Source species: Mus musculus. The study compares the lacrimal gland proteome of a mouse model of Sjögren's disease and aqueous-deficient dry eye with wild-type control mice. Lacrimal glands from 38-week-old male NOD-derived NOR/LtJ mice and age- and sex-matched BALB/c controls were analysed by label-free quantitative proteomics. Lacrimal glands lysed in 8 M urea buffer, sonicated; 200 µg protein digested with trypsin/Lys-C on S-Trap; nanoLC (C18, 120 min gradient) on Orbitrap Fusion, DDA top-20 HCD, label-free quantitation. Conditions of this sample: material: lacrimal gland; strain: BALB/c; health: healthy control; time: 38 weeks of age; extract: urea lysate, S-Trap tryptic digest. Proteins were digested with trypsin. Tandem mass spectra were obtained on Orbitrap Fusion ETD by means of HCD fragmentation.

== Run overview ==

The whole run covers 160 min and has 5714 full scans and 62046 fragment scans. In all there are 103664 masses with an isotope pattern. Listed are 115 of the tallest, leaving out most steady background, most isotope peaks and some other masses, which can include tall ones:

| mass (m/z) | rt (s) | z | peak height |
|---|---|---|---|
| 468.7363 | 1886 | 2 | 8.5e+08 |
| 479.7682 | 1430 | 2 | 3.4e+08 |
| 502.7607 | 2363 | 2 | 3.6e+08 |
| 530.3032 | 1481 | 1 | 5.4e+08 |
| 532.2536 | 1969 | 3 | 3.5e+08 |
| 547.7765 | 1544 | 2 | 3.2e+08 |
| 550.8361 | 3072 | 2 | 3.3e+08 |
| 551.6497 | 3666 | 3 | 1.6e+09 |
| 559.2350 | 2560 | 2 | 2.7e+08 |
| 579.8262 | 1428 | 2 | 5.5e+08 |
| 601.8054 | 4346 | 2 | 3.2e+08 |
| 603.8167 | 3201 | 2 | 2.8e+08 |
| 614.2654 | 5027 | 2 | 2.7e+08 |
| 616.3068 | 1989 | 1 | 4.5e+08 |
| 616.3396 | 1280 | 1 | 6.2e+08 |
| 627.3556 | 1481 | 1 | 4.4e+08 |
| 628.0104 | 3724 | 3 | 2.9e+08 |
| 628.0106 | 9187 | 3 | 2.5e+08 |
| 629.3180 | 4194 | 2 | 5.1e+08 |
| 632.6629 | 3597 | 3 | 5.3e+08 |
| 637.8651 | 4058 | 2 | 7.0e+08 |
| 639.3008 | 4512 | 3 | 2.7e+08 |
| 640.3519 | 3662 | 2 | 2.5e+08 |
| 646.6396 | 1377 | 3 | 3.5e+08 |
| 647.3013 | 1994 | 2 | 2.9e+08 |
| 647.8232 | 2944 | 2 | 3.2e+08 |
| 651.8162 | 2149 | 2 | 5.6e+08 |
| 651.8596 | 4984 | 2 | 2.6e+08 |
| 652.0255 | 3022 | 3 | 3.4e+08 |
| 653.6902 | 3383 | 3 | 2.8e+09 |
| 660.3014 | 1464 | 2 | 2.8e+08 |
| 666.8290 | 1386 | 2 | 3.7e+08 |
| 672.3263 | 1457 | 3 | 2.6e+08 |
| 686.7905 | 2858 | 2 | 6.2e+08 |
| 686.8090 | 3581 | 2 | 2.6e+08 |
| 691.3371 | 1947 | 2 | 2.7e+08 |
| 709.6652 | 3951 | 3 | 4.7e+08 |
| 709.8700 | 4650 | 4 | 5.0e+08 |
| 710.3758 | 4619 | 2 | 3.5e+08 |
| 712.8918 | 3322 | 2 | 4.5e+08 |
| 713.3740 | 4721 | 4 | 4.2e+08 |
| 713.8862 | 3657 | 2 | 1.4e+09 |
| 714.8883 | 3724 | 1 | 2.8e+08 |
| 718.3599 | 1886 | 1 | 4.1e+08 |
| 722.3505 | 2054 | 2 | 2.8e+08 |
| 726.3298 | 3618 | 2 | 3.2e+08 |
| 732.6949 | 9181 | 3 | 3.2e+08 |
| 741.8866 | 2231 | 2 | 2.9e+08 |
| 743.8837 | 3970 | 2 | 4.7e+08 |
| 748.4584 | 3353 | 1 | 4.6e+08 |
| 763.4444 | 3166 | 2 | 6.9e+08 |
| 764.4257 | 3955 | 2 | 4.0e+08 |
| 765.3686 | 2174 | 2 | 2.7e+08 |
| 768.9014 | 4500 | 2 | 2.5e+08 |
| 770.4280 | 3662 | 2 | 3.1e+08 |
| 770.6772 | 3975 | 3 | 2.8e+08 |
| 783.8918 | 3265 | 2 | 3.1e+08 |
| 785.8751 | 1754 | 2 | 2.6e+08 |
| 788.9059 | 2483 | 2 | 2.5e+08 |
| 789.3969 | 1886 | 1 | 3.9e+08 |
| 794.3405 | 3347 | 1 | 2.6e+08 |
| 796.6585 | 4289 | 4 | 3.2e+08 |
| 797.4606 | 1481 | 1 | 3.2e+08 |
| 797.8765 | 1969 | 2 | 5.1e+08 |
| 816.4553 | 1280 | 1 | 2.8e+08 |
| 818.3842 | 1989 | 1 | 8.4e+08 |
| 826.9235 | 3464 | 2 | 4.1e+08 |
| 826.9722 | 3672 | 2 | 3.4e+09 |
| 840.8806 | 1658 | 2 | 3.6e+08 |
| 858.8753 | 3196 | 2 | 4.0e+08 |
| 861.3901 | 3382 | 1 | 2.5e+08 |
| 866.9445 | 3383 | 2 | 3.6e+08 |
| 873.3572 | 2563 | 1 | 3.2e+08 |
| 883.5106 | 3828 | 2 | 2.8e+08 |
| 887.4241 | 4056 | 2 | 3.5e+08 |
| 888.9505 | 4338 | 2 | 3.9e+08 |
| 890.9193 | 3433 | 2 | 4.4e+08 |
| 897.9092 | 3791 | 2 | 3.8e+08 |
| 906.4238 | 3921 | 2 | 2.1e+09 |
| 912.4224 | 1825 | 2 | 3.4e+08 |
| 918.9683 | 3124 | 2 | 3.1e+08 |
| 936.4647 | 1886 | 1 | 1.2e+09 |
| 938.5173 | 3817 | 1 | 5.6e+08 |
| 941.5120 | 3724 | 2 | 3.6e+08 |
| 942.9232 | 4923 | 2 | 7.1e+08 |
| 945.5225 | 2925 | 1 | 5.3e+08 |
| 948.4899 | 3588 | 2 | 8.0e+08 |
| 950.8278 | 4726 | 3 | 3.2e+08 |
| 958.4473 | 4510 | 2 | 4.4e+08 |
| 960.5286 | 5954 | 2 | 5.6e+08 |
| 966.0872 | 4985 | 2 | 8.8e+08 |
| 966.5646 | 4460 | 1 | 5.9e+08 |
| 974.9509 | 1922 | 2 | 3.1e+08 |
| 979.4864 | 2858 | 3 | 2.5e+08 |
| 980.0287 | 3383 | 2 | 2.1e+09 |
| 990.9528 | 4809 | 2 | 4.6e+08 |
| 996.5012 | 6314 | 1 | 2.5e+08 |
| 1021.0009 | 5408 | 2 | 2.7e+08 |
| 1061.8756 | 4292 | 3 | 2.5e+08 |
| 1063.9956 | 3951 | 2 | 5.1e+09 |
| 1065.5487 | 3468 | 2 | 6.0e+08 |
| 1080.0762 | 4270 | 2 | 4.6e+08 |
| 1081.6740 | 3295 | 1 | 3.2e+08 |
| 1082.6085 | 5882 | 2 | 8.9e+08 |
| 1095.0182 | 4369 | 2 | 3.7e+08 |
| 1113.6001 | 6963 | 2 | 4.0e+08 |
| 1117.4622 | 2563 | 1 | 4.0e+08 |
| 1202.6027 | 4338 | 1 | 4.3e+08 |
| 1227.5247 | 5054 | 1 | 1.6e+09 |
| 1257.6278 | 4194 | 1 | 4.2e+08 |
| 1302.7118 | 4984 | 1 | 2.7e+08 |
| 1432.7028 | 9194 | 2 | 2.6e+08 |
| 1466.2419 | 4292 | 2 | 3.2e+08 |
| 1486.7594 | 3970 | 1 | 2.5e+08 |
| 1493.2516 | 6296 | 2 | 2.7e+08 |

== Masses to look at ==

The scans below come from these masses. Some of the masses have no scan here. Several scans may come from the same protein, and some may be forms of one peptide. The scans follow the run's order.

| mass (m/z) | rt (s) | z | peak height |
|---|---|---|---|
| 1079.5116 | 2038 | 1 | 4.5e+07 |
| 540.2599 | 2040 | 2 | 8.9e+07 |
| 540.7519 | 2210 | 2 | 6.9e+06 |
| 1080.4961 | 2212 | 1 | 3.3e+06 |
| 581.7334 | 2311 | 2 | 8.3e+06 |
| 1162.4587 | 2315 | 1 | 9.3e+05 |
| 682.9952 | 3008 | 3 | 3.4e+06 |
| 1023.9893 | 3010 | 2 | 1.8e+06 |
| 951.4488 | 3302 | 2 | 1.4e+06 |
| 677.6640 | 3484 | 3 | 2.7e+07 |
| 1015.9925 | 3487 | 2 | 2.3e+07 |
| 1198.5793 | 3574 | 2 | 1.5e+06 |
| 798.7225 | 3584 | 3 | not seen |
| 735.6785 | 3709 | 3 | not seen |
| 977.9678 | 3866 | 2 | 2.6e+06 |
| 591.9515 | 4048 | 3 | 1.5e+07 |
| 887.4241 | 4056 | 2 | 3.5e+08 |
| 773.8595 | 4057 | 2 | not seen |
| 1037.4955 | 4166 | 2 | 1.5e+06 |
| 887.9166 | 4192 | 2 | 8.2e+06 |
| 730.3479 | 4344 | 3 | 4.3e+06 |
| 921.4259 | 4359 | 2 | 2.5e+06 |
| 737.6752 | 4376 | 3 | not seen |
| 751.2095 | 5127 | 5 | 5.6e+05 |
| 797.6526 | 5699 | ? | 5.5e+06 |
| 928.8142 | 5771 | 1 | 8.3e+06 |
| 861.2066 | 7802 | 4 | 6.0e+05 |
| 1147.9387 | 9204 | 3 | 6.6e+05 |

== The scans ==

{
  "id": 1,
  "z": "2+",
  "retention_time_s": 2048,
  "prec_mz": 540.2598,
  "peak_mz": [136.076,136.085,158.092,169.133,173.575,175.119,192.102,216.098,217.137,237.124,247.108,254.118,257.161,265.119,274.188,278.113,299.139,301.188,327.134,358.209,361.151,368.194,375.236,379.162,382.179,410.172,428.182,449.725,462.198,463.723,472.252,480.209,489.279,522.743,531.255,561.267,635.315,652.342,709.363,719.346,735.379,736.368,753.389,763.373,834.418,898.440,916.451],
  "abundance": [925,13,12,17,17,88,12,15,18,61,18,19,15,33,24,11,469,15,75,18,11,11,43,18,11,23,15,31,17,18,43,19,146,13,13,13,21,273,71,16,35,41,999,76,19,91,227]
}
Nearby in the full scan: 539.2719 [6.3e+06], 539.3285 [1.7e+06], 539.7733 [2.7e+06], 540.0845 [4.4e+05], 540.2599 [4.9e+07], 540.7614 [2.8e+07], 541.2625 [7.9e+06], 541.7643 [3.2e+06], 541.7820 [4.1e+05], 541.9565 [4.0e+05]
Hits:
#1 YYTYNTVR (high)
Source protein: Prolactin-inducible protein homolog (Pip, P02816)
Interpreted peaks:
  753.389 y6
  136.076 immonium Y
  299.139 a2
  652.342 y5
  916.451 y7
  489.279 y4
  898.440 y7-H2O
  175.119 y1
  327.134 b2
  237.124 int(YT-CO)
  472.252 y4-NH3
  375.236 y3
  736.368 y6-NH3
  735.379 y6-H2O
  265.119 int(YT)
  449.725 y7-H2O 2+
  274.188 y2
  410.172 b3-H2O
  635.315 y5-NH3
  480.209 int(TYNT)
  379.162 int(TYN)
  247.108 int(YT-H2O)
  358.209 y3-NH3
  257.161 y2-NH3
  428.182 b3
  216.098 int(NT)
  531.255 p-H2O 2+
  158.092 y1-NH3
  361.151 int(TYN-H2O)
  368.194 y6-H2O 2+
  278.113 int(YN)

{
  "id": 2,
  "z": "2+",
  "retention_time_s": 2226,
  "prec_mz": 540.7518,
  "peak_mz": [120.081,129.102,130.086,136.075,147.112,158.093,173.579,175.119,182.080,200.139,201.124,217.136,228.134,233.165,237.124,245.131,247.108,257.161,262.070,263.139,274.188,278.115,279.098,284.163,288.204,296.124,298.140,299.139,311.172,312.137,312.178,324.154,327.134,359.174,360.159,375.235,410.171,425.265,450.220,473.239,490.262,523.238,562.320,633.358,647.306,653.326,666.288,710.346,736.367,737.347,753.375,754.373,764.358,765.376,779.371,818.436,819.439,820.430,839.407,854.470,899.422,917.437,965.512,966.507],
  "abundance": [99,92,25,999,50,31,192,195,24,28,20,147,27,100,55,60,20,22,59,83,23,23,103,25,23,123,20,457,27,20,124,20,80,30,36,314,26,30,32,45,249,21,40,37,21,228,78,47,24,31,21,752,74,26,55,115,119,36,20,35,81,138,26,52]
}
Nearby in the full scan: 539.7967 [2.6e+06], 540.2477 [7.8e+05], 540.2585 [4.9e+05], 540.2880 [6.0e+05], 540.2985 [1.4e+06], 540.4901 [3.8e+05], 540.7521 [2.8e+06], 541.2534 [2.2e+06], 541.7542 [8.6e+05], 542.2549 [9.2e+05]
Compared with scan 1, the neutral mass is about 0.98 Da heavier. The peaks in common include scan 1's b2, y1, y2 and y3. Moved by the same mass: scan 1's y4 to 490.262, y5 to 653.326, y6 to 754.373, y7 to 917.437.
Hits:
#1 YYTYN(+0.98)TVR (high)
Source protein: Prolactin-inducible protein homolog (Pip, P02816)
Interpreted peaks:
  136.075 immonium Y
  754.373 y6
  299.139 a2
  375.235 y3
  490.262 y4
  653.326 y5
  175.119 y1
  917.437 y7
  279.098 int(YN(+0.98))
  899.422 y7-H2O
  327.134 b2
  237.124 y4-NH3 2+
  473.239 y4-NH3
  450.220 y7-H2O 2+
  737.347 y6-NH3
  158.093 y1-NH3
  410.171 b3-H2O
  736.367 y6-H2O
  274.188 y2
  257.161 y2-NH3
  201.124 int(TV)

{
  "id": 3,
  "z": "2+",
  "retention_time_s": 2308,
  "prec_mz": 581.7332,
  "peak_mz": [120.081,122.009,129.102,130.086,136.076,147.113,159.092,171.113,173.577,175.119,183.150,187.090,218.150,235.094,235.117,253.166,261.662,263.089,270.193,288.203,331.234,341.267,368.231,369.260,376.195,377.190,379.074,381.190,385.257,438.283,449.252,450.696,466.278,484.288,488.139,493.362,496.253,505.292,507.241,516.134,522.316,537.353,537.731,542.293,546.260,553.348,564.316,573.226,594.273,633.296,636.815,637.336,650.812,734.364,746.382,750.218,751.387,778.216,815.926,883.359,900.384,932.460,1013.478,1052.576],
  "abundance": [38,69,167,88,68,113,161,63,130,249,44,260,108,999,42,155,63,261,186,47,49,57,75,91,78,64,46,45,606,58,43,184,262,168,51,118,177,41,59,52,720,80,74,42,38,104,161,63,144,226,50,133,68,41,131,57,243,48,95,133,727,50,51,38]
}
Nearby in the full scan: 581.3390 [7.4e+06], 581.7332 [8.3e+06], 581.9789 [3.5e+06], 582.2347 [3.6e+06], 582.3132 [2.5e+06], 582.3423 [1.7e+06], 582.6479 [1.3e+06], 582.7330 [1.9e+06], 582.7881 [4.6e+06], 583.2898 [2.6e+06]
Hits:
#1 C(+45.99)LC(+45.99)NDHPIR (high)
Source protein: Prolactin-inducible protein homolog (Pip, P02816)
Interpreted peaks:
  235.094 a2
  900.384 y7
  522.316 y4
  385.257 y3
  263.089 b2
  175.119 y1
  751.387 y6
  270.193 y2-H2O
  450.696 y7 2+
  883.359 y7-NH3
  376.195 y6 2+
  368.231 y3-NH3
  122.009 a1
  261.662 y4 2+
  573.226 p-NH3 2+
  507.241 y8 2+
  750.218 a6
  516.134 int(C(+45.99)NDH)
  778.216 b6
  288.203 y2
  379.074 int(C(+45.99)ND)
  734.364 y6-NH3
  505.292 y4-NH3

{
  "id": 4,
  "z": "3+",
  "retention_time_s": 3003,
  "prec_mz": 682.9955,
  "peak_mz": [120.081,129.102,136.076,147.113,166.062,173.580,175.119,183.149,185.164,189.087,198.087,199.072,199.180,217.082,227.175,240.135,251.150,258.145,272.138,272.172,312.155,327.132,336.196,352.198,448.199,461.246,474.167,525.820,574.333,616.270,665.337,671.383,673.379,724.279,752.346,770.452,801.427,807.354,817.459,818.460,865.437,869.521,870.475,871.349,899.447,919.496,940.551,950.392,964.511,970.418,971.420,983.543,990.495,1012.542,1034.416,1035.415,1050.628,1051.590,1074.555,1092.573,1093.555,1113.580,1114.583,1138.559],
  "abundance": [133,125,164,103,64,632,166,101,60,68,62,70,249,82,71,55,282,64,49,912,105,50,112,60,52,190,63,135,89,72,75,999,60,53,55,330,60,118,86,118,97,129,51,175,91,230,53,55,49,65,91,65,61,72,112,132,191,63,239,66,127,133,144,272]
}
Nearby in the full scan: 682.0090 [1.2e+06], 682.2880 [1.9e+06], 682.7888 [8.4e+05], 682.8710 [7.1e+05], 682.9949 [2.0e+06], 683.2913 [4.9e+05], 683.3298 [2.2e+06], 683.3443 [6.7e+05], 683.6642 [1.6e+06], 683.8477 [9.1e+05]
Hits:
#1 EKNIC(+45.99)PNDM(+15.99)AVVPITANR (fairly high)
Source protein: Prolactin-inducible protein homolog (Pip, P02816)
Interpreted peaks:
  671.383 y6
  770.452 y7
  461.246 y4
  175.119 y1
  869.521 y8
  336.196 y6 2+
  574.333 y5
  258.145 b2
  474.167 int(PNDM(+15.99))
  240.135 b2-H2O
  940.551 y9
  327.132 int(PND)
  272.138 y2-NH3

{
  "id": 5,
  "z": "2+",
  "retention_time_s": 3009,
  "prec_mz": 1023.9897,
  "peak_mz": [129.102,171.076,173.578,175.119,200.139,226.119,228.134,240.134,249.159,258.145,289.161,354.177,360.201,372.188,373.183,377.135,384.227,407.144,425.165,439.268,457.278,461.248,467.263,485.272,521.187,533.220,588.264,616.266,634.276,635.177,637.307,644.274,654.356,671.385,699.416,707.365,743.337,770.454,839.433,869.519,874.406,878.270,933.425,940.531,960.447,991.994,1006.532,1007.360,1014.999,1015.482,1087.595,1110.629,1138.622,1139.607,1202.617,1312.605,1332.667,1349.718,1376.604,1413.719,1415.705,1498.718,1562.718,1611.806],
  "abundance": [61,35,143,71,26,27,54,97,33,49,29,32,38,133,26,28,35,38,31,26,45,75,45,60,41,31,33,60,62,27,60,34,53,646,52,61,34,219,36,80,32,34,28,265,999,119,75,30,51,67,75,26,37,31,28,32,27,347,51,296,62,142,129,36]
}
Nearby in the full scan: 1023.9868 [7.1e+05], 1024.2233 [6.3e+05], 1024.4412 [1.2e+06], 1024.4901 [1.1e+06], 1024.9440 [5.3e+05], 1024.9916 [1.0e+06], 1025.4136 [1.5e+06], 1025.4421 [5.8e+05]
The same neutral mass as scan 4, in a different charge state and at about the same time. Recurring here: that scan's b2, y1, y4, y6, y7 and y8.
Hits:
#1 EKNIC(+45.99)PNDM(+15.99)AVVPITANR (high)
Source protein: Prolactin-inducible protein homolog (Pip, P02816)
Interpreted peaks:
  671.385 y6
  1349.718 y13-CH4SO
  1413.719 y13
  770.454 y7
  1498.718 y14-CH4SO
  372.188 b3
  1562.718 y14
  991.994 p-CH4SO 2+
  240.134 b2-H2O
  869.519 y8
  461.248 y4
  1087.595 y10
  175.119 y1
  1015.482 p-NH3 2+
  634.276 b5
  707.365 y13 2+
  616.266 b5-H2O
  485.272 b4
  228.134 int(NI)
  654.356 y6-NH3
  1376.604 b12
  258.145 b2
  467.263 b4-H2O
  457.278 a4
  360.201 y3
  1138.622 y11-CH4SO
  1611.806 y15-CH4SO
  644.274 int(PNDM(+15.99)AV)
  354.177 b3-H2O
  1312.605 b12-CH4SO
  289.161 y2
  1202.617 y11
  200.139 int(NI-CO)

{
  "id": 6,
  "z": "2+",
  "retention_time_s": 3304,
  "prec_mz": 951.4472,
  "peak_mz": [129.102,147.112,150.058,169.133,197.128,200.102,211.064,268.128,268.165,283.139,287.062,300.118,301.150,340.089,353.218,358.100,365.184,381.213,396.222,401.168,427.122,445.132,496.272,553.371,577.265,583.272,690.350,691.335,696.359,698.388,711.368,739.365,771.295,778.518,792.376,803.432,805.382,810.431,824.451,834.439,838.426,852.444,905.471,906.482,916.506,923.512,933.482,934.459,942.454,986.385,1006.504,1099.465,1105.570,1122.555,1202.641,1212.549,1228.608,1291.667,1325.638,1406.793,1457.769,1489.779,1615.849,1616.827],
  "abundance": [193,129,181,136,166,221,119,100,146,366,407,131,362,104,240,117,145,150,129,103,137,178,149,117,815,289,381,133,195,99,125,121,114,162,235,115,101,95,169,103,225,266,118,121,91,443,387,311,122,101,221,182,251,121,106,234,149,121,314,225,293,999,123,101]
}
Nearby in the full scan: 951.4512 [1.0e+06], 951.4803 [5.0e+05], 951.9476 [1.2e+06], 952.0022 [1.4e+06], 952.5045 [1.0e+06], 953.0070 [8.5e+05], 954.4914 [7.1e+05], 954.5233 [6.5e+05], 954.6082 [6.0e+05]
Hits:
#1 HC(+45.99)ASPSAASQLILPDSMK (high)
Source protein: SEC24 homolog D, COPII coat complex component (Sec24d, Q6NXL1)
Interpreted peaks:
  577.265 y5
  287.062 b2
  690.350 y6
  1325.638 b13
  1457.769 y14
  1212.549 b12
  129.102 y1-H2O
  1099.465 b11
  445.132 b4
  365.184 y3
  427.122 b4-H2O
  300.118 int(PDS)
  147.112 y1
  1615.849 y16
  942.454 p-H2O 2+
  358.100 b3
  803.432 y7
  771.295 b8
  1202.641 y11
  340.089 b3-H2O
  986.385 b10
  916.506 y8

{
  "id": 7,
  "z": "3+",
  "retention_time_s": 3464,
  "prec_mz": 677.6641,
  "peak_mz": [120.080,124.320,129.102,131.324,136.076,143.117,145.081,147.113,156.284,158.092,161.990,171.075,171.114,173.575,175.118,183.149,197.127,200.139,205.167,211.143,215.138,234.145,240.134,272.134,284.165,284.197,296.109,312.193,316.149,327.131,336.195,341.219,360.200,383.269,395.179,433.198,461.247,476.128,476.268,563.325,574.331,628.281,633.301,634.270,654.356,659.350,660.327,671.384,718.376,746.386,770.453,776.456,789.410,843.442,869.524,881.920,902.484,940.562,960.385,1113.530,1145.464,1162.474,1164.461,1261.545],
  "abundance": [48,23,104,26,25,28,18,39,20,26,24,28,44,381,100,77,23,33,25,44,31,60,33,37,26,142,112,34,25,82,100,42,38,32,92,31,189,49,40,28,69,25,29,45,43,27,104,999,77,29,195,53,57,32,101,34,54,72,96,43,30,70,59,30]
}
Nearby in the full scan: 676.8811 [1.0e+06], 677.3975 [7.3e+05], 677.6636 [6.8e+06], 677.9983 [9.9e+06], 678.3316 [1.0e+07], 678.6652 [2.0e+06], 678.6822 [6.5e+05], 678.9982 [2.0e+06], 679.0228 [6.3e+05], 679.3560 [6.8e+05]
Relative to scan 4, the neutral mass is about 15.99 Da lighter. The peaks in common include scan 4's y1, y4, y5, y6, y6 2+, y7, y8 and y9.
Hits:
#1 EKNIC(+45.99)PNDMAVVPITANR (high)
Source protein: Prolactin-inducible protein homolog (Pip, P02816)
Interpreted peaks:
  671.384 y6
  770.453 y7
  461.247 y4
  869.524 y8
  336.195 y6 2+
  175.118 y1
  960.385 b8
  327.131 int(PND)
  183.149 int(PI-CO)
  940.562 y9
  1162.474 b10
  574.331 y5
  476.128 int(C(+45.99)PND)
  634.270 b5
  211.143 int(PI)
  171.114 int(AV)
  654.356 y6-NH3
  360.200 y3
  272.134 y2-NH3
  312.193 int(PIT)
  240.134 b2-H2O
  215.138 int(IT)
  1261.545 b11
  143.117 int(AV-CO)
  158.092 y1-NH3
  628.281 int(PNDMAV)
  197.127 int(VP)

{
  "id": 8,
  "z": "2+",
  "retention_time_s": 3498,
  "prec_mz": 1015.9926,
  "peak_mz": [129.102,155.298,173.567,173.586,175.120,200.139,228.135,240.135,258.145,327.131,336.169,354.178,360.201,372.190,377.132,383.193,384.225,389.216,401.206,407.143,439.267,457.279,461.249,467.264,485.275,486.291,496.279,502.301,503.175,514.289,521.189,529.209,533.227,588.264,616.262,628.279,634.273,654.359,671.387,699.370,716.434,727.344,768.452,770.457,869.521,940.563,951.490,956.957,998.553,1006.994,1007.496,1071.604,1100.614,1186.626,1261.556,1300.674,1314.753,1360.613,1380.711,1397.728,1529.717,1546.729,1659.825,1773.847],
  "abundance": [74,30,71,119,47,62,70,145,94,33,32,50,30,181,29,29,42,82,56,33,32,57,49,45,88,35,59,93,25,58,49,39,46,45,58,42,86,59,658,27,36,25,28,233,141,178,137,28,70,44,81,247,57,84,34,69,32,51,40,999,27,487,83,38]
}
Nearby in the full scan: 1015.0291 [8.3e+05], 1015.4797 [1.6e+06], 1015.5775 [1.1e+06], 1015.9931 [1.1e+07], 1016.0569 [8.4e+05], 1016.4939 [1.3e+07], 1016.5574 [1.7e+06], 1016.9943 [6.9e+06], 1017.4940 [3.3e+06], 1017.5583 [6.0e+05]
Same neutral mass as scan 7, at another charge. Shared peaks include scan 7's b5, y1, y3, y4, y6, y7, y8 and y9.
Hits:
#1 EKNIC(+45.99)PNDMAVVPITANR (high)
Source protein: Prolactin-inducible protein homolog (Pip, P02816)
Interpreted peaks:
  1397.728 y13
  671.387 y6
  1546.729 y14
  1071.604 y10
  770.457 y7
  372.190 b3
  940.563 y9
  240.135 b2-H2O
  869.521 y8
  258.145 b2
  485.275 b4
  634.273 b5
  1186.626 y11
  1659.825 y15
  1007.496 p-NH3 2+
  228.135 int(NI)
  1300.674 y12
  200.139 int(NI-CO)
  654.359 y6-NH3
  616.262 b5-H2O
  457.279 a4
  1360.613 b12
  354.178 b3-H2O
  461.249 y4
  175.120 y1
  467.264 b4-H2O
  1006.994 p-H2O 2+
  628.279 int(PNDMAV)
  1380.711 y13-NH3
  529.209 int(PNDMA)
  1773.847 y16
  327.131 int(PND)
  360.201 y3
  377.132 int(NIC(+45.99))
  699.370 y13 2+

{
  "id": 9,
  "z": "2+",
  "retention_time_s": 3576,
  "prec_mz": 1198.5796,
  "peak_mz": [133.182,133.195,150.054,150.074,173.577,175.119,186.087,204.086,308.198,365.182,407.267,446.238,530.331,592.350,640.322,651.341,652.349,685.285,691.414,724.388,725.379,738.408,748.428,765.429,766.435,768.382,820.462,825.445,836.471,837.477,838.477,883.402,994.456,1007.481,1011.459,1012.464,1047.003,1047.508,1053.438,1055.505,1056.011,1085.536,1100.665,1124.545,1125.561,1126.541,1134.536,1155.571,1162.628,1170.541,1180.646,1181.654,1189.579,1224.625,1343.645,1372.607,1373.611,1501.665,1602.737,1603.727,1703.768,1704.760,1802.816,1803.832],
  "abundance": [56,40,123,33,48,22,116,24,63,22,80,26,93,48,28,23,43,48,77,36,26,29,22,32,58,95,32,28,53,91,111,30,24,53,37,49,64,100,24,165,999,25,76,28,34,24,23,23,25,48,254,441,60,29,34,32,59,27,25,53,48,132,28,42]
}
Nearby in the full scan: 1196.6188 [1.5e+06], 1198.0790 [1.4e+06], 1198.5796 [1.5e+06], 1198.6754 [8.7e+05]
Hits:
#1 GQVPPLVTTEC(+45.99)VIQDQGHSSPR picked at isotope +2 (high)
Source protein: SEC24 homolog D, COPII coat complex component (Sec24d, Q6NXL1)
Interpreted peaks:
  1056.011 y19 2+ isotope
  1055.505 y19 2+
  186.087 b2
  1047.508 y19-NH3 2+ isotope
  768.382 y7
  691.414 b7
  1047.003 y19-NH3 2+
  1373.611 y12 isotope
  1012.464 y9 isotope
  592.350 b6
  1803.832 y16 isotope
  1011.459 y9
  1372.607 y12
  883.402 y8
  1802.816 y16
  1124.545 y10
  640.322 y6
  1501.665 y13
  446.238 y4
  365.182 b4-NH3
  175.119 y1

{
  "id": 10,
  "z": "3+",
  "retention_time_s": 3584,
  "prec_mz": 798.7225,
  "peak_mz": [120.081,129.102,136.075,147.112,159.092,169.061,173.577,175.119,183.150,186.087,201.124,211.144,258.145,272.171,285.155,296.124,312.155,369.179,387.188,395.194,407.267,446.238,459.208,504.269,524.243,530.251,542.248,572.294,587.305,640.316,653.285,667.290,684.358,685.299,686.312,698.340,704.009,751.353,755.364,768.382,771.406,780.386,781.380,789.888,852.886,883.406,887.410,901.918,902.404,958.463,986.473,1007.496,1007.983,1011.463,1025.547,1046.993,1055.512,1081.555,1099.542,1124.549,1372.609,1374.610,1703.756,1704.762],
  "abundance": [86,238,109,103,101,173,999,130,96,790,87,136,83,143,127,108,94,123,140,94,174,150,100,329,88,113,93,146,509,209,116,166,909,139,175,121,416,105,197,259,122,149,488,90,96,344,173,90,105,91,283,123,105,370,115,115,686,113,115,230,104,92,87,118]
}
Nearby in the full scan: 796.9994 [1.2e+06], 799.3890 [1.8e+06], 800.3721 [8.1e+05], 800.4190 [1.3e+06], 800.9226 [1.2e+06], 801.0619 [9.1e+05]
Hits:
#1 GQVPPLVTTEC(+45.99)VIQDQGHSSPR (high)
Source protein: SEC24 homolog D, COPII coat complex component (Sec24d, Q6NXL1)
Interpreted peaks:
  186.087 b2
  1055.512 y19 2+
  704.009 y19 3+
  1011.463 y9
  883.406 y8
  768.382 y7
  1124.549 y10
  640.316 y6
  407.267 int(VPPL)
  169.061 b2-NH3
  446.238 y4
  272.171 y2
  175.119 y1
  285.155 b3
  1704.762 y15 isotope
  1046.993 y19-NH3 2+
  751.353 y7-NH3
  1372.609 y12
  958.463 y17 2+
  901.918 y16 2+
  1703.756 y15

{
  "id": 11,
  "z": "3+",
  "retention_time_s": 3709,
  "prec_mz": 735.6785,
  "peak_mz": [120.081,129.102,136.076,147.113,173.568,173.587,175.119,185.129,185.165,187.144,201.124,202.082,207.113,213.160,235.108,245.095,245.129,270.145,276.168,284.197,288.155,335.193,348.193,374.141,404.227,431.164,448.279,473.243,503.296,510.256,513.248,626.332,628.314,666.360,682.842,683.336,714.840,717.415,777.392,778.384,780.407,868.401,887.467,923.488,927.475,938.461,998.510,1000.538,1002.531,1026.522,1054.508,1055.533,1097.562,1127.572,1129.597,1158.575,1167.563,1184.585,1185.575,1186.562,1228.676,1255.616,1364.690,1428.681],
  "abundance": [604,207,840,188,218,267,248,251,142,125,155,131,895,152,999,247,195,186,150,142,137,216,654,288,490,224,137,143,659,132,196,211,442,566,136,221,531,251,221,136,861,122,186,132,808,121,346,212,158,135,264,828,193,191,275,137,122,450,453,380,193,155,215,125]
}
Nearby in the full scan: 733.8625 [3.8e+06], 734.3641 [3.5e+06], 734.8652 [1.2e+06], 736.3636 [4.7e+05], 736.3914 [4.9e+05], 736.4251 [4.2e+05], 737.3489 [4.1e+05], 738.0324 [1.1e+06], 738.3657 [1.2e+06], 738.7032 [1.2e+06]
Hits:
#1 AYLVSNEPM(+15.99)EGAFNYVQTR (high)
Source protein: Prolactin-inducible protein homolog (Pip, P02816)
Interpreted peaks:
  235.108 b2
  207.113 a2
  780.407 y6
  136.076 immonium Y
  1055.533 y9
  927.475 y7
  503.296 y4
  348.193 b3
  120.081 immonium F
  666.360 y5
  714.840 y12 2+
  404.227 y3
  1184.585 y10
  998.510 y8
  374.141 int(EPM(+15.99))
  175.119 y1
  245.095 int(PM(+15.99))
  431.164 int(PM(+15.99)EG)
  777.392 b7
  213.160 int(LV)
  276.168 y2
  185.165 int(LV-CO)
  682.842 y12-CH4SO 2+
  202.082 int(SN)
  1428.681 y12
  1167.563 y10-NH3

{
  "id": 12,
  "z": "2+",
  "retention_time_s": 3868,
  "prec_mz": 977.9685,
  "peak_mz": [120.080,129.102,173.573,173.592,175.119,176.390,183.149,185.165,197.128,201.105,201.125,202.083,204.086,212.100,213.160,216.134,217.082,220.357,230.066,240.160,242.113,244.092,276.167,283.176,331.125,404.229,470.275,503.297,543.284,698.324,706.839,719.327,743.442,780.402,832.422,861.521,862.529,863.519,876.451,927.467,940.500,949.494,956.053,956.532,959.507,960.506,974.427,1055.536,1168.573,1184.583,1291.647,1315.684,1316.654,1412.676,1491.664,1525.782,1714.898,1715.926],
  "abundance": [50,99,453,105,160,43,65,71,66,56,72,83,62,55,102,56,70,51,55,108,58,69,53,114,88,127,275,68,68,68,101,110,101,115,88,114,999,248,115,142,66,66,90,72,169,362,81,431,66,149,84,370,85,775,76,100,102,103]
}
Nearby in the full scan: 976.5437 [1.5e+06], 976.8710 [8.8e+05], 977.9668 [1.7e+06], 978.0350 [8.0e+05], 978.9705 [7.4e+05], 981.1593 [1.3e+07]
Relative to scan 11, this peptide measures about 250.09 Da lighter. The peaks in common include that scan's y1, y2, y3, y4, y6, y7, y9 and y10.
Hits:
#1 LVSNEPMEGAFNYVQTR (high)
Source protein: Prolactin-inducible protein homolog (Pip, P02816)
Interpreted peaks:
  1412.676 y12
  1055.536 y9
  175.119 y1
  1184.583 y10
  927.467 y7
  404.229 y3
  780.402 y6
  213.160 b2
  706.839 y12 2+
  331.125 int(SNE)
  185.165 a2
  503.297 y4
  543.284 b5
  698.324 y12-NH3 2+
  276.167 y2
  120.080 immonium F

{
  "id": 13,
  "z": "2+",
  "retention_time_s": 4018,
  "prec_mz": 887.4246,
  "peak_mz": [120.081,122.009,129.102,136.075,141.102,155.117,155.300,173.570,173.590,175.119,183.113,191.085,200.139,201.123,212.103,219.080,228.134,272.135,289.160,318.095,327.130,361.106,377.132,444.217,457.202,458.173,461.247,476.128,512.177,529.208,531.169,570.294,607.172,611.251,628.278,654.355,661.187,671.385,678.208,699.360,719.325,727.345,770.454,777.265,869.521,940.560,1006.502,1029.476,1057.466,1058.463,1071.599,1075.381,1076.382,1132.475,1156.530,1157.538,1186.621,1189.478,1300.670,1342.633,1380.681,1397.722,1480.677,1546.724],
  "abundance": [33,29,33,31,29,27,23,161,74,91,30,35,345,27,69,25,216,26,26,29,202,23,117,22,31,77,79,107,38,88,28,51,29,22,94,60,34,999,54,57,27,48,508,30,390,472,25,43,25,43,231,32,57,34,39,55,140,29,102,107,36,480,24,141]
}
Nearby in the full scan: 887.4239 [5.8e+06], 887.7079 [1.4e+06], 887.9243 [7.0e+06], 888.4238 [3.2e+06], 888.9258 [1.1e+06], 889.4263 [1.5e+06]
Relative to scan 7, this peptide measures about 257.14 Da lighter. The peaks in common include scan 7's y1, y4, y6, y7, y8 and y9. Shifted by that mass: scan 7's b5 to 377.132 (b3 here).
Hits:
#1 NIC(+45.99)PNDMAVVPITANR (high)
Source protein: Prolactin-inducible protein homolog (Pip, P02816)
Interpreted peaks:
  671.385 y6
  770.454 y7
  1397.722 y13
  940.560 y9
  869.521 y8
  200.139 a2
  1071.599 y10
  228.134 b2
  327.130 int(PND)
  1546.724 y14
  1186.621 y11
  377.132 b3
  476.128 int(C(+45.99)PND)
  1300.670 y12
  628.278 int(PNDMAV)
  175.119 y1
  529.208 int(PNDMA)
  461.247 y4
  458.173 int(PNDM)
  212.103 int(PN)
  654.355 y6-NH3
  699.360 y13 2+
  272.135 y2-NH3
  289.160 y2
  444.217 y4-NH3

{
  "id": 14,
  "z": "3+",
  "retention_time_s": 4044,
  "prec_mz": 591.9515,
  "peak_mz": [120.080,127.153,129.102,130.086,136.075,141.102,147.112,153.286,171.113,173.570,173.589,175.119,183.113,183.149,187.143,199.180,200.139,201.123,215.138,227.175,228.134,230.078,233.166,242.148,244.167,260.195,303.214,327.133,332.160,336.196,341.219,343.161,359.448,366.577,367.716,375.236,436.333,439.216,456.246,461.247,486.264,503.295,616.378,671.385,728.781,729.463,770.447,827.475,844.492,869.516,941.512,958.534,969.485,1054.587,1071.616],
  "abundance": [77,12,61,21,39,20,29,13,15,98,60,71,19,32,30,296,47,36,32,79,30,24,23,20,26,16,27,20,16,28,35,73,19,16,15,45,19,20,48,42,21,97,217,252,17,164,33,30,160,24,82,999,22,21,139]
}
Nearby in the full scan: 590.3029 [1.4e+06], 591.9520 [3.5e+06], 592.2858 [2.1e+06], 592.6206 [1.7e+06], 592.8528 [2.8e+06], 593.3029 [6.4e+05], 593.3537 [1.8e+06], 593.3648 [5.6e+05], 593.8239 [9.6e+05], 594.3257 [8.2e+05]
Same neutral mass as scan 13, at another charge and at about the same time. Recurring here: scan 13's b2, y1, y4, y6, y7 and y8.
Hits:
#1 NIC(+45.99)PNDMAVVPITANR (fairly high)
Source protein: Prolactin-inducible protein homolog (Pip, P02816)
Interpreted peaks:
  671.385 y6
  175.119 y1
  200.139 a2
  461.247 y4
  770.447 y7
  228.134 b2
  336.196 y6 2+
  869.516 y8
Likely co-fragmented peptide: IINDLLQSLR, 2+, precursor 592.85. Ions: b2 227.175, b3 341.219, y3 375.236, b4 456.246, y4 503.295, y5 616.378, y6 729.463, y7 844.492, y8 958.534, y9 1071.616

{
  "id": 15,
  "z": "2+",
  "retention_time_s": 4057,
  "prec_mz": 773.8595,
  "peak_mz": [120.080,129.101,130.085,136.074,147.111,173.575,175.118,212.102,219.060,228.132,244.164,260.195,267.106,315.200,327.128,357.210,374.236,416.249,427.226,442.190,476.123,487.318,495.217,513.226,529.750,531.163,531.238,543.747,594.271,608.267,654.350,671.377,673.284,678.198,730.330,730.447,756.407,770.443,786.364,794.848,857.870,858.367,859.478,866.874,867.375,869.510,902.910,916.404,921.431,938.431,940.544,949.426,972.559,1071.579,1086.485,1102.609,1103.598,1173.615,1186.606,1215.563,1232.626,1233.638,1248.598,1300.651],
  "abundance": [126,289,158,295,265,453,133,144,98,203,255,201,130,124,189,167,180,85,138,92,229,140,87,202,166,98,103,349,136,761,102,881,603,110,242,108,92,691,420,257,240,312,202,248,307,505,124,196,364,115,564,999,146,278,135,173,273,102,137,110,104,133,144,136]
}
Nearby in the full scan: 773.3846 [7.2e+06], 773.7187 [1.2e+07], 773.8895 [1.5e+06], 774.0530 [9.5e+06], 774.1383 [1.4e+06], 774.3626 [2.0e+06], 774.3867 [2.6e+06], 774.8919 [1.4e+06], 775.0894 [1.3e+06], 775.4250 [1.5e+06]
Relative to scan 14, this peptide measures about 227.13 Da lighter. Shared peaks include scan 14's y1, y6, y7 and y8.
Hits:
#1 C(+45.99)PNDMAVVPITANR (high)
Source protein: Prolactin-inducible protein homolog (Pip, P02816)
Interpreted peaks:
  671.377 y6
  770.443 y7
  940.544 y9
  869.510 y8
  1071.579 y10
  476.123 b4
  327.128 int(PND)
  1186.606 y11
  1300.651 y12
  175.118 y1
  678.198 b6
  654.350 y6-NH3
  219.060 a2

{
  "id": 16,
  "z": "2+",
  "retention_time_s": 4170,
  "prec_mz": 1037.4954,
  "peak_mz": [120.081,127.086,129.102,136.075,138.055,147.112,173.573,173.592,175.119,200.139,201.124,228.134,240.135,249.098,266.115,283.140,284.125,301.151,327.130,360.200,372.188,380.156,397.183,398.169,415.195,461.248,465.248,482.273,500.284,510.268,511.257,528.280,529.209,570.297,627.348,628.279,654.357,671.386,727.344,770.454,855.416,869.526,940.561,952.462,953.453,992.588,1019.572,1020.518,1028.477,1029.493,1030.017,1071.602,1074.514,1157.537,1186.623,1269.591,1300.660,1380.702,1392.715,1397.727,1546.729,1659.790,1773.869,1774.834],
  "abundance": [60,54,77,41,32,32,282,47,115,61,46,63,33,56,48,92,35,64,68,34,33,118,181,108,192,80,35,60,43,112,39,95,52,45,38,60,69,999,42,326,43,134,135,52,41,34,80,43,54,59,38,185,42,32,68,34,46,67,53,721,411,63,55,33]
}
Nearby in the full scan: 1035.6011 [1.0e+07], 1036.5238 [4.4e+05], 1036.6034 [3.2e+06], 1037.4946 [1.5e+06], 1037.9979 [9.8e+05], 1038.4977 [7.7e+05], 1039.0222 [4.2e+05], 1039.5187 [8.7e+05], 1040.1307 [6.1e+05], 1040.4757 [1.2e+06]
Against scan 8, this peptide measures about 43.01 Da heavier. Recurring here: scan 8's y6, y7, y8, y9, y10, y11, y13 and y14. Shifted by that mass: scan 8's b2 to 301.151, b3 to 415.195, b4 to 528.280.
Hits:
#1 (+43.01)-EKNIC(+45.99)PNDMAVVPITANR (medium)
#2 EK(+43.01)NIC(+45.99)PNDMAVVPITANR (very low)
Same sequence; the site is what is uncertain.
Source protein: Prolactin-inducible protein homolog (Pip, P02816)
Interpreted peaks (first sequence):
  671.386 y6
  1397.727 y13
  1546.729 y14
  770.454 y7
  415.195 b3
  1071.602 y10
  397.183 b3-H2O
  940.561 y9
  869.526 y8
  175.119 y1
  510.268 b4-H2O
  398.169 b3-NH3
  528.280 b4
  283.140 b2-H2O
  461.248 y4
  654.357 y6-NH3
  1186.623 y11
  327.130 int(PND)
  1380.702 y13-NH3
  301.151 b2
  228.134 int(NI)
  200.139 int(NI-CO)
  628.279 int(PNDMAV)
  529.209 int(PNDMA)
  500.284 a4
  511.257 b4-NH3
  284.125 b2-NH3
  360.200 y3

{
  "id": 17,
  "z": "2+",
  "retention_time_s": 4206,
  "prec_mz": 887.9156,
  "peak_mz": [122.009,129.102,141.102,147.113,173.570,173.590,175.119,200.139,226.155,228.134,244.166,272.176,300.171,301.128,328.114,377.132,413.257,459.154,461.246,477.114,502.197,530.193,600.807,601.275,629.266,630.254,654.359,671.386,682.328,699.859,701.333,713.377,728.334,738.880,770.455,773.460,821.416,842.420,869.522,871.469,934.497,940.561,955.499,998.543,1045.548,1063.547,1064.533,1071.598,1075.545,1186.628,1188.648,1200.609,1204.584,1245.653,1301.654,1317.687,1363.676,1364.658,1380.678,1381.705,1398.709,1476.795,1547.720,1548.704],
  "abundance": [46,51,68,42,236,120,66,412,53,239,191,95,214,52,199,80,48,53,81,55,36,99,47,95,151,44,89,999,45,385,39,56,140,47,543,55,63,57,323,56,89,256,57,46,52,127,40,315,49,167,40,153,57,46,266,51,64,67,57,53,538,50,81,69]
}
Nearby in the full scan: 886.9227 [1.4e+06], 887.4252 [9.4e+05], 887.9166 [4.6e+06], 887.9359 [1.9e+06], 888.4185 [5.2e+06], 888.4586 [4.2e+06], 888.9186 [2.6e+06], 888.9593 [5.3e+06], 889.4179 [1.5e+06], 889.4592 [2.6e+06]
Compared with scan 13, the neutral mass is about 0.98 Da heavier. The peaks in common include scan 13's y1, y4, y6, y7, y8, y9, y10 and y11. Moved by the same mass, divided by the ion's charge: that scan's y12 to 1301.654, y13 to 1398.709, y13 2+ to 699.859.
Hits:
#1 NIC(+45.99)PN(+0.98)DMAVVPITANR (high)
Source protein: Prolactin-inducible protein homolog (Pip, P02816)
Interpreted peaks:
  671.386 y6
  770.455 y7
  1398.709 y13
  200.139 a2
  699.859 y13 2+
  869.522 y8
  1071.598 y10
  1301.654 y12
  940.561 y9
  228.134 b2
  328.114 int(PN(+0.98)D)
  1186.628 y11
  629.266 int(PN(+0.98)DMAV)
  530.193 int(PN(+0.98)DMA)
  654.359 y6-NH3
  461.246 y4
  377.132 b3
  175.119 y1
  477.114 int(C(+45.99)PN(+0.98)D)
  459.154 int(PN(+0.98)DM)

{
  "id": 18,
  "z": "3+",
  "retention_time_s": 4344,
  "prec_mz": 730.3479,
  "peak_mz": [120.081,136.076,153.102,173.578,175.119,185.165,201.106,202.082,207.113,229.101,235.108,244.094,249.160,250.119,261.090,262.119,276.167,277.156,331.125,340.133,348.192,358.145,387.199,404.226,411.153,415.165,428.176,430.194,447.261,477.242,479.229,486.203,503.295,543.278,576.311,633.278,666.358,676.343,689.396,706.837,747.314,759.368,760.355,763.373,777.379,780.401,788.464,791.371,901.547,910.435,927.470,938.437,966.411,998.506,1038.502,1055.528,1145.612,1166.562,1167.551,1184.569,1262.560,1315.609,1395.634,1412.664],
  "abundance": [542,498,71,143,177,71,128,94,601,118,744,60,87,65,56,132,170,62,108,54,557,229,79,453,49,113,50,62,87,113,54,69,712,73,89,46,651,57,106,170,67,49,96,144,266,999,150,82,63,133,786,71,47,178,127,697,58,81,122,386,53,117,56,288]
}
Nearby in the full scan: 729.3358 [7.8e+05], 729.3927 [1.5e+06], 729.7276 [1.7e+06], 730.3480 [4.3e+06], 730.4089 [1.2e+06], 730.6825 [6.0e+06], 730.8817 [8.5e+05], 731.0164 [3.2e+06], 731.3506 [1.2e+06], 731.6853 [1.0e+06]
Against scan 11, this peptide measures about 15.99 Da lighter. Recurring here: scan 11's y3, y4, y5, y6, y7, y8, y9 and y10. Shifted by that mass, divided by the ion's charge: that scan's y12 to 1412.664, y12 2+ to 706.837.
Hits:
#1 AYLVSNEPMEGAFNYVQTR (high)
Source protein: Prolactin-inducible protein homolog (Pip, P02816)
Interpreted peaks:
  780.401 y6
  927.470 y7
  235.108 b2
  503.295 y4
  1055.528 y9
  666.358 y5
  207.113 a2
  348.192 b3
  120.081 immonium F
  136.076 immonium Y
  404.226 y3
  1184.569 y10
  1412.664 y12
  777.379 b7
  358.145 int(EPM)
  998.506 y8
  175.119 y1
  706.837 y12 2+
  276.167 y2
  763.373 y6-NH3
  910.435 y7-NH3
  262.119 int(FN)
  201.106 int(PM-CO)
  1038.502 y9-NH3
  1167.551 y10-NH3
  229.101 int(PM)
  1315.609 y11
  415.165 int(PMEG)
  331.125 int(SNE)
  760.355 b7-NH3
  202.082 int(SN)
  447.261 b4
  249.160 int(YL-CO)
  1166.562 y10-H2O
  387.199 y3-NH3
  486.203 int(PMEGA)
  277.156 int(YL)
  430.194 int(VSNE)
  244.094 int(NE)
  1395.634 y12-NH3
  261.090 int(ME)
  340.133 int(EPM-H2O)
  428.176 int(SNEP)
  759.368 b7-H2O

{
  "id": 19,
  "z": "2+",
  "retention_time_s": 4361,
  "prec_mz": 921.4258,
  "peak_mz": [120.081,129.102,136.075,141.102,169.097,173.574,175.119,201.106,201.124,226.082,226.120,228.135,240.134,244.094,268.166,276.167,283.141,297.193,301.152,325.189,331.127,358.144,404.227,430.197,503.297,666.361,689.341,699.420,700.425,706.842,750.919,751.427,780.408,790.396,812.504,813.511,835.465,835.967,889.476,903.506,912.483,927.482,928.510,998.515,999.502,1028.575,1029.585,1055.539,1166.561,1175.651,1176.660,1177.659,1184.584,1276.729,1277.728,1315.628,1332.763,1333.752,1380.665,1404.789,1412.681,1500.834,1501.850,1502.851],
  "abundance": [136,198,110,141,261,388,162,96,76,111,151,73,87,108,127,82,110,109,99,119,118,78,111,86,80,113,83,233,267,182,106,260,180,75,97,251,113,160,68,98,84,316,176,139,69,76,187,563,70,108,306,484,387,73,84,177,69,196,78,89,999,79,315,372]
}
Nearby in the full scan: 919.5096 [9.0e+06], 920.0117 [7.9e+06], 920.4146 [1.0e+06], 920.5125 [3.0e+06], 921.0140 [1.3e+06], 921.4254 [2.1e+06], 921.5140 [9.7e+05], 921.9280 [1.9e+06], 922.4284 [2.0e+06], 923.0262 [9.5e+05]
Against scan 12, this peptide measures about 113.09 Da lighter. Shared peaks include that scan's y3, y4, y6, y7, y9, y10, y12 and y12 2+. Shifted by that mass: that scan's b5 to 430.197 (b4 here).
Hits:
#1 VSNEPMEGAFNYVQTR (high)
Source protein: Prolactin-inducible protein homolog (Pip, P02816)
Interpreted peaks:
  1412.681 y12
  1055.539 y9
  1184.584 y10
  927.482 y7
  169.097 b2-H2O
  706.842 y12 2+
  780.408 y6
  1315.628 y11
  175.119 y1
  998.515 y8
  120.081 immonium F
  331.127 int(SNE)
  666.361 y5
  404.227 y3
  136.075 immonium Y
  283.141 b3-H2O
  301.152 b3
  430.197 b4
  276.167 y2
  503.297 y4
  358.144 int(EPM)
  1166.561 y10-H2O

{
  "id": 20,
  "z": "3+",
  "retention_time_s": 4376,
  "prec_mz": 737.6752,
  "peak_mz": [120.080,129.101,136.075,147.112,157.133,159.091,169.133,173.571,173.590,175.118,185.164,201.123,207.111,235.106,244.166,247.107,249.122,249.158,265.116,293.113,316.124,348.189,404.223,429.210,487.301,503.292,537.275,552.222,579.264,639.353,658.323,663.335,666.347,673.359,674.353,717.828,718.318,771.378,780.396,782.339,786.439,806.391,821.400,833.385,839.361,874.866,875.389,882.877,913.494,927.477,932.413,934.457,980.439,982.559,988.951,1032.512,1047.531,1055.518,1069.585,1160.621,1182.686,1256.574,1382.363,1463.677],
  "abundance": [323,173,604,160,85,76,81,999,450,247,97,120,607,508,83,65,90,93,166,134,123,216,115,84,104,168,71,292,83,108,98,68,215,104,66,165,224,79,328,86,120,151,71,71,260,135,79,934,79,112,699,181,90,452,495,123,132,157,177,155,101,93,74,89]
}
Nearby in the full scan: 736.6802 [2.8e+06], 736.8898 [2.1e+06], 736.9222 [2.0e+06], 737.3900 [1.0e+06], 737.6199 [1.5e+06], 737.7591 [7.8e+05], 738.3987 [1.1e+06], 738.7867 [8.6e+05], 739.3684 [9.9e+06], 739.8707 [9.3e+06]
Against scan 18, this peptide measures about 21.98 Da heavier. The peaks in common include scan 18's b2, b3, y1, y3, y4, y5, y6 and y9. Shifted by that mass, divided by the ion's charge: scan 18's y12 2+ to 717.828.
Hits:
#1 AYLVSNEPMEGAFNYVQTR and a sodium ion in place of a proton (+21.982 Da), position not fixed by the fragments (fairly high)
Source protein: Prolactin-inducible protein homolog (Pip, P02816)
Interpreted peaks:
  882.877 y15 2+
  932.413 y16 2+
  207.111 a2
  136.075 immonium Y
  235.106 b2
  988.951 y17 2+
  780.396 y6
  120.080 immonium F
  839.361 y14 2+
  175.118 y1
  348.189 b3
  666.347 y5
  503.292 y4
  717.828 y12 2+
  1055.518 y9
  404.223 y3
  980.439 y17-NH3 2+
  782.339 y13 2+

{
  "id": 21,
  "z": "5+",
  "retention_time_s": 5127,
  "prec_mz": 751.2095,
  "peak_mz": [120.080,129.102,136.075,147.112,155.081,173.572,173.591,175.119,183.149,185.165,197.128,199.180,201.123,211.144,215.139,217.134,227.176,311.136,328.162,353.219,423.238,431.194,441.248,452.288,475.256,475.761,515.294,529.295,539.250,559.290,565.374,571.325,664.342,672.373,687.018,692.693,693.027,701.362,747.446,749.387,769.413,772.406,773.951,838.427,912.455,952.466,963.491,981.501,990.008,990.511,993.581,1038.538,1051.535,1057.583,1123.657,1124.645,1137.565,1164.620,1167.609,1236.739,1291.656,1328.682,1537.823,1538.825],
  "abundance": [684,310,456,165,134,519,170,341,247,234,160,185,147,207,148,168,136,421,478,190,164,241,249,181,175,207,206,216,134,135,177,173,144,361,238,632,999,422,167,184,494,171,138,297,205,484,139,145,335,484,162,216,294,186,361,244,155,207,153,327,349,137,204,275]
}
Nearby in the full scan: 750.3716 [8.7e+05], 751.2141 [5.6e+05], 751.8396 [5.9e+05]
Hits:
#1 QAQIPLAAVIKPFADIPPNETPLYLVNHGESGPVR (fairly high)
Source protein: SEC24 homolog D, COPII coat complex component (Sec24d, Q6NXL1)
Interpreted peaks:
  693.027 y19 3+ isotope
  120.080 immonium F
  692.693 y19 3+
  769.413 y14 2+
  990.511 y18 2+ isotope
  952.466 y9
  328.162 b3
  136.075 immonium Y
  701.362 y7
  311.136 b3-NH3
  175.119 y1
  990.008 y18 2+
  838.427 y8
  1051.535 y10
  1538.825 y14 isotope
  441.248 b4
  183.149 int(IP-CO)
  431.194 int(PFAD)
  1038.538 y19 2+
  211.144 int(IP)
  1164.620 y11
  515.294 y5
  1537.823 y14
  353.219 int(PLAA)
  1057.583 b20 2+
  452.288 int(QIPL)
  565.374 int(PLAAVI)
  475.256 int(TPLY)
  423.238 b4-H2O
  197.128 int(PV)
  981.501 y18-NH3 2+
  664.342 y12 2+
  155.081 int(GP)
  539.250 int(PPNET)

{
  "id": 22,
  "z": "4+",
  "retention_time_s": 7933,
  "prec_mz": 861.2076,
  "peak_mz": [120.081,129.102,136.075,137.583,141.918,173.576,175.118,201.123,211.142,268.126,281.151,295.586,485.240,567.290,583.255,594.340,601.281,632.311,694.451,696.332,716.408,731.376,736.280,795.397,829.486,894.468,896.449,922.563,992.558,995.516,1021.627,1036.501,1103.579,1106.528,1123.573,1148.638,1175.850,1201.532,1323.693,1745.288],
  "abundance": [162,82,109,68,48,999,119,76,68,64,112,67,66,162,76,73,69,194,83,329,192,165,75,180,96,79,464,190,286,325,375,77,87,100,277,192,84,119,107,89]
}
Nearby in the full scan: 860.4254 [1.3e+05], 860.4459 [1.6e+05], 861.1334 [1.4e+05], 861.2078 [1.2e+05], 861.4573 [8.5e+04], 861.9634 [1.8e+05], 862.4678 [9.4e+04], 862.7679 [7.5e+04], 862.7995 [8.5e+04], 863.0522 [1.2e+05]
Hits:
#1 KPLLIEIDVPSTAQENQEITVQVTVETQYR (fairly high)
Source protein: Prolactin-inducible protein homolog (Pip, P02816)
Interpreted peaks:
  896.449 y7
  1021.627 b9
  696.332 y5
  995.516 y8
  1123.573 y9
  922.563 b8
  795.397 y6
  567.290 y4
  175.118 y1
  136.075 immonium Y
  1323.693 y11
  694.451 b6
  201.123 int(TV)

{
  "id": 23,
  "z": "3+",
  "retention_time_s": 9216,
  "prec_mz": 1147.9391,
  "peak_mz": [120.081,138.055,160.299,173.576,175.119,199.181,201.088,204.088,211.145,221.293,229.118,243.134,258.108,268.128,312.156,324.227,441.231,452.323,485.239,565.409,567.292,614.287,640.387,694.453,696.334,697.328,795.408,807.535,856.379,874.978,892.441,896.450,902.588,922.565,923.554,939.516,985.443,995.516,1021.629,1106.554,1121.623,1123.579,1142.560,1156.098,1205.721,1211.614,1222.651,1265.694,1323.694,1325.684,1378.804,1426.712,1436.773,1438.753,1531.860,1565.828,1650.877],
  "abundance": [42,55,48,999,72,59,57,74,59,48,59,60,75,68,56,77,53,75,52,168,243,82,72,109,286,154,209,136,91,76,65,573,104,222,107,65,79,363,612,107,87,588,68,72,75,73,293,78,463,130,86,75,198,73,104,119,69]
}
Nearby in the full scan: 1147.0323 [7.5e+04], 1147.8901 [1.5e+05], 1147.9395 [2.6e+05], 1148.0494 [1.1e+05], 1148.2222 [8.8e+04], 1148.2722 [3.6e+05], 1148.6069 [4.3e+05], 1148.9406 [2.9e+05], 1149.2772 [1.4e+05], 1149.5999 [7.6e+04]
Same neutral mass as scan 22, at another charge, but 21 min later. Shared peaks include scan 22's y1, y4, y5, y6, y7, y8, y9 and y11.
Hits:
#1 KPLLIEIDVPSTAQENQEITVQVTVETQYR (high)
Source protein: Prolactin-inducible protein homolog (Pip, P02816)
Interpreted peaks:
  1021.629 b9
  1123.579 y9
  896.450 y7
  1323.694 y11
  995.516 y8
  1222.651 y10
  696.334 y5
  567.292 y4
  922.565 b8
  795.408 y6
  1436.773 y12
  565.409 b5
  807.535 b7
  1565.828 y13
  694.453 b6
  1106.554 y9-NH3
  324.227 int(PLL)
  874.978 b16 2+
  452.323 b4
  1205.721 b11
  258.108 int(QE)
  175.119 y1
  243.134 int(IE)
  229.118 int(ID)
  211.145 int(PL)
  312.156 int(DVP)
  485.239 int(NQEI)

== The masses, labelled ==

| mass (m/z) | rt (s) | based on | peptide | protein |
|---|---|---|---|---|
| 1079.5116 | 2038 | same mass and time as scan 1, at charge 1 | YYTYNTVR | Pip |
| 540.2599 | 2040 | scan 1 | YYTYNTVR | Pip |
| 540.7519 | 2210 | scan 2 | YYTYN(+0.98)TVR | Pip |
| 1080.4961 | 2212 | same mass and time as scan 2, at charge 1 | YYTYN(+0.98)TVR | Pip |
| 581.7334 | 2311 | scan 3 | C(+45.99)LC(+45.99)NDHPIR | Pip |
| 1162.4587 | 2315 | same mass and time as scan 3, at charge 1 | C(+45.99)LC(+45.99)NDHPIR | Pip |
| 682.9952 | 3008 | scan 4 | EKNIC(+45.99)PNDM(+15.99)AVVPITANR | Pip |
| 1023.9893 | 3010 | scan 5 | EKNIC(+45.99)PNDM(+15.99)AVVPITANR | Pip |
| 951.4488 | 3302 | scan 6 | HC(+45.99)ASPSAASQLILPDSMK | Sec24d |
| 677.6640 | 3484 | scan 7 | EKNIC(+45.99)PNDMAVVPITANR | Pip |
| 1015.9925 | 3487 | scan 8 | EKNIC(+45.99)PNDMAVVPITANR | Pip |
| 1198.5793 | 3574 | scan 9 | GQVPPLVTTEC(+45.99)VIQDQGHSSPR picked at isotope +2 | Sec24d |
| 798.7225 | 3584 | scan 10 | GQVPPLVTTEC(+45.99)VIQDQGHSSPR | Sec24d |
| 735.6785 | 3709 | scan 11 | AYLVSNEPM(+15.99)EGAFNYVQTR | Pip |
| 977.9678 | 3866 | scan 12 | LVSNEPMEGAFNYVQTR | Pip |
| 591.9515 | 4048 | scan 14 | NIC(+45.99)PNDMAVVPITANR | Pip |
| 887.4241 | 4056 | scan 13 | NIC(+45.99)PNDMAVVPITANR | Pip |
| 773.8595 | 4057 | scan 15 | C(+45.99)PNDMAVVPITANR | Pip |
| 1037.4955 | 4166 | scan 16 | (+43.01)-EKNIC(+45.99)PNDMAVVPITANR (site uncertain) | Pip |
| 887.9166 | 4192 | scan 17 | NIC(+45.99)PN(+0.98)DMAVVPITANR | Pip |
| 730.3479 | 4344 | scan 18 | AYLVSNEPMEGAFNYVQTR | Pip |
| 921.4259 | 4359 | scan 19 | VSNEPMEGAFNYVQTR | Pip |
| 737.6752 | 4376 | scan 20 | AYLVSNEPMEGAFNYVQTR + a sodium ion in place of a proton (+21.982 Da) (site open) | Pip |
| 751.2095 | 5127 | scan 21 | QAQIPLAAVIKPFADIPPNETPLYLVNHGESGPVR | Sec24d |
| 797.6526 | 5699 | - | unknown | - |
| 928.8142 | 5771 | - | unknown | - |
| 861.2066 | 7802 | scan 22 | KPLLIEIDVPSTAQENQEITVQVTVETQYR | Pip |
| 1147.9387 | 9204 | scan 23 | KPLLIEIDVPSTAQENQEITVQVTVETQYR | Pip |

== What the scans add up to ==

- Scans 1, 2, 3, 4, 5, 7, 8, 11, 12, 13, 14, 15, 16, 17, 18, 19, 20, 22 and 23: 9 peptides of Prolactin-inducible protein homolog (Pip, P02816). These scans cover residues 34-63, 70-97 and 119-144 of its 146 residues.
- Scans 6, 9, 10 and 21: 3 peptides of SEC24 homolog D, COPII coat complex component (Sec24d, Q6NXL1). These scans cover residues 289-310, 328-362 and 823-840 of its 1032 residues.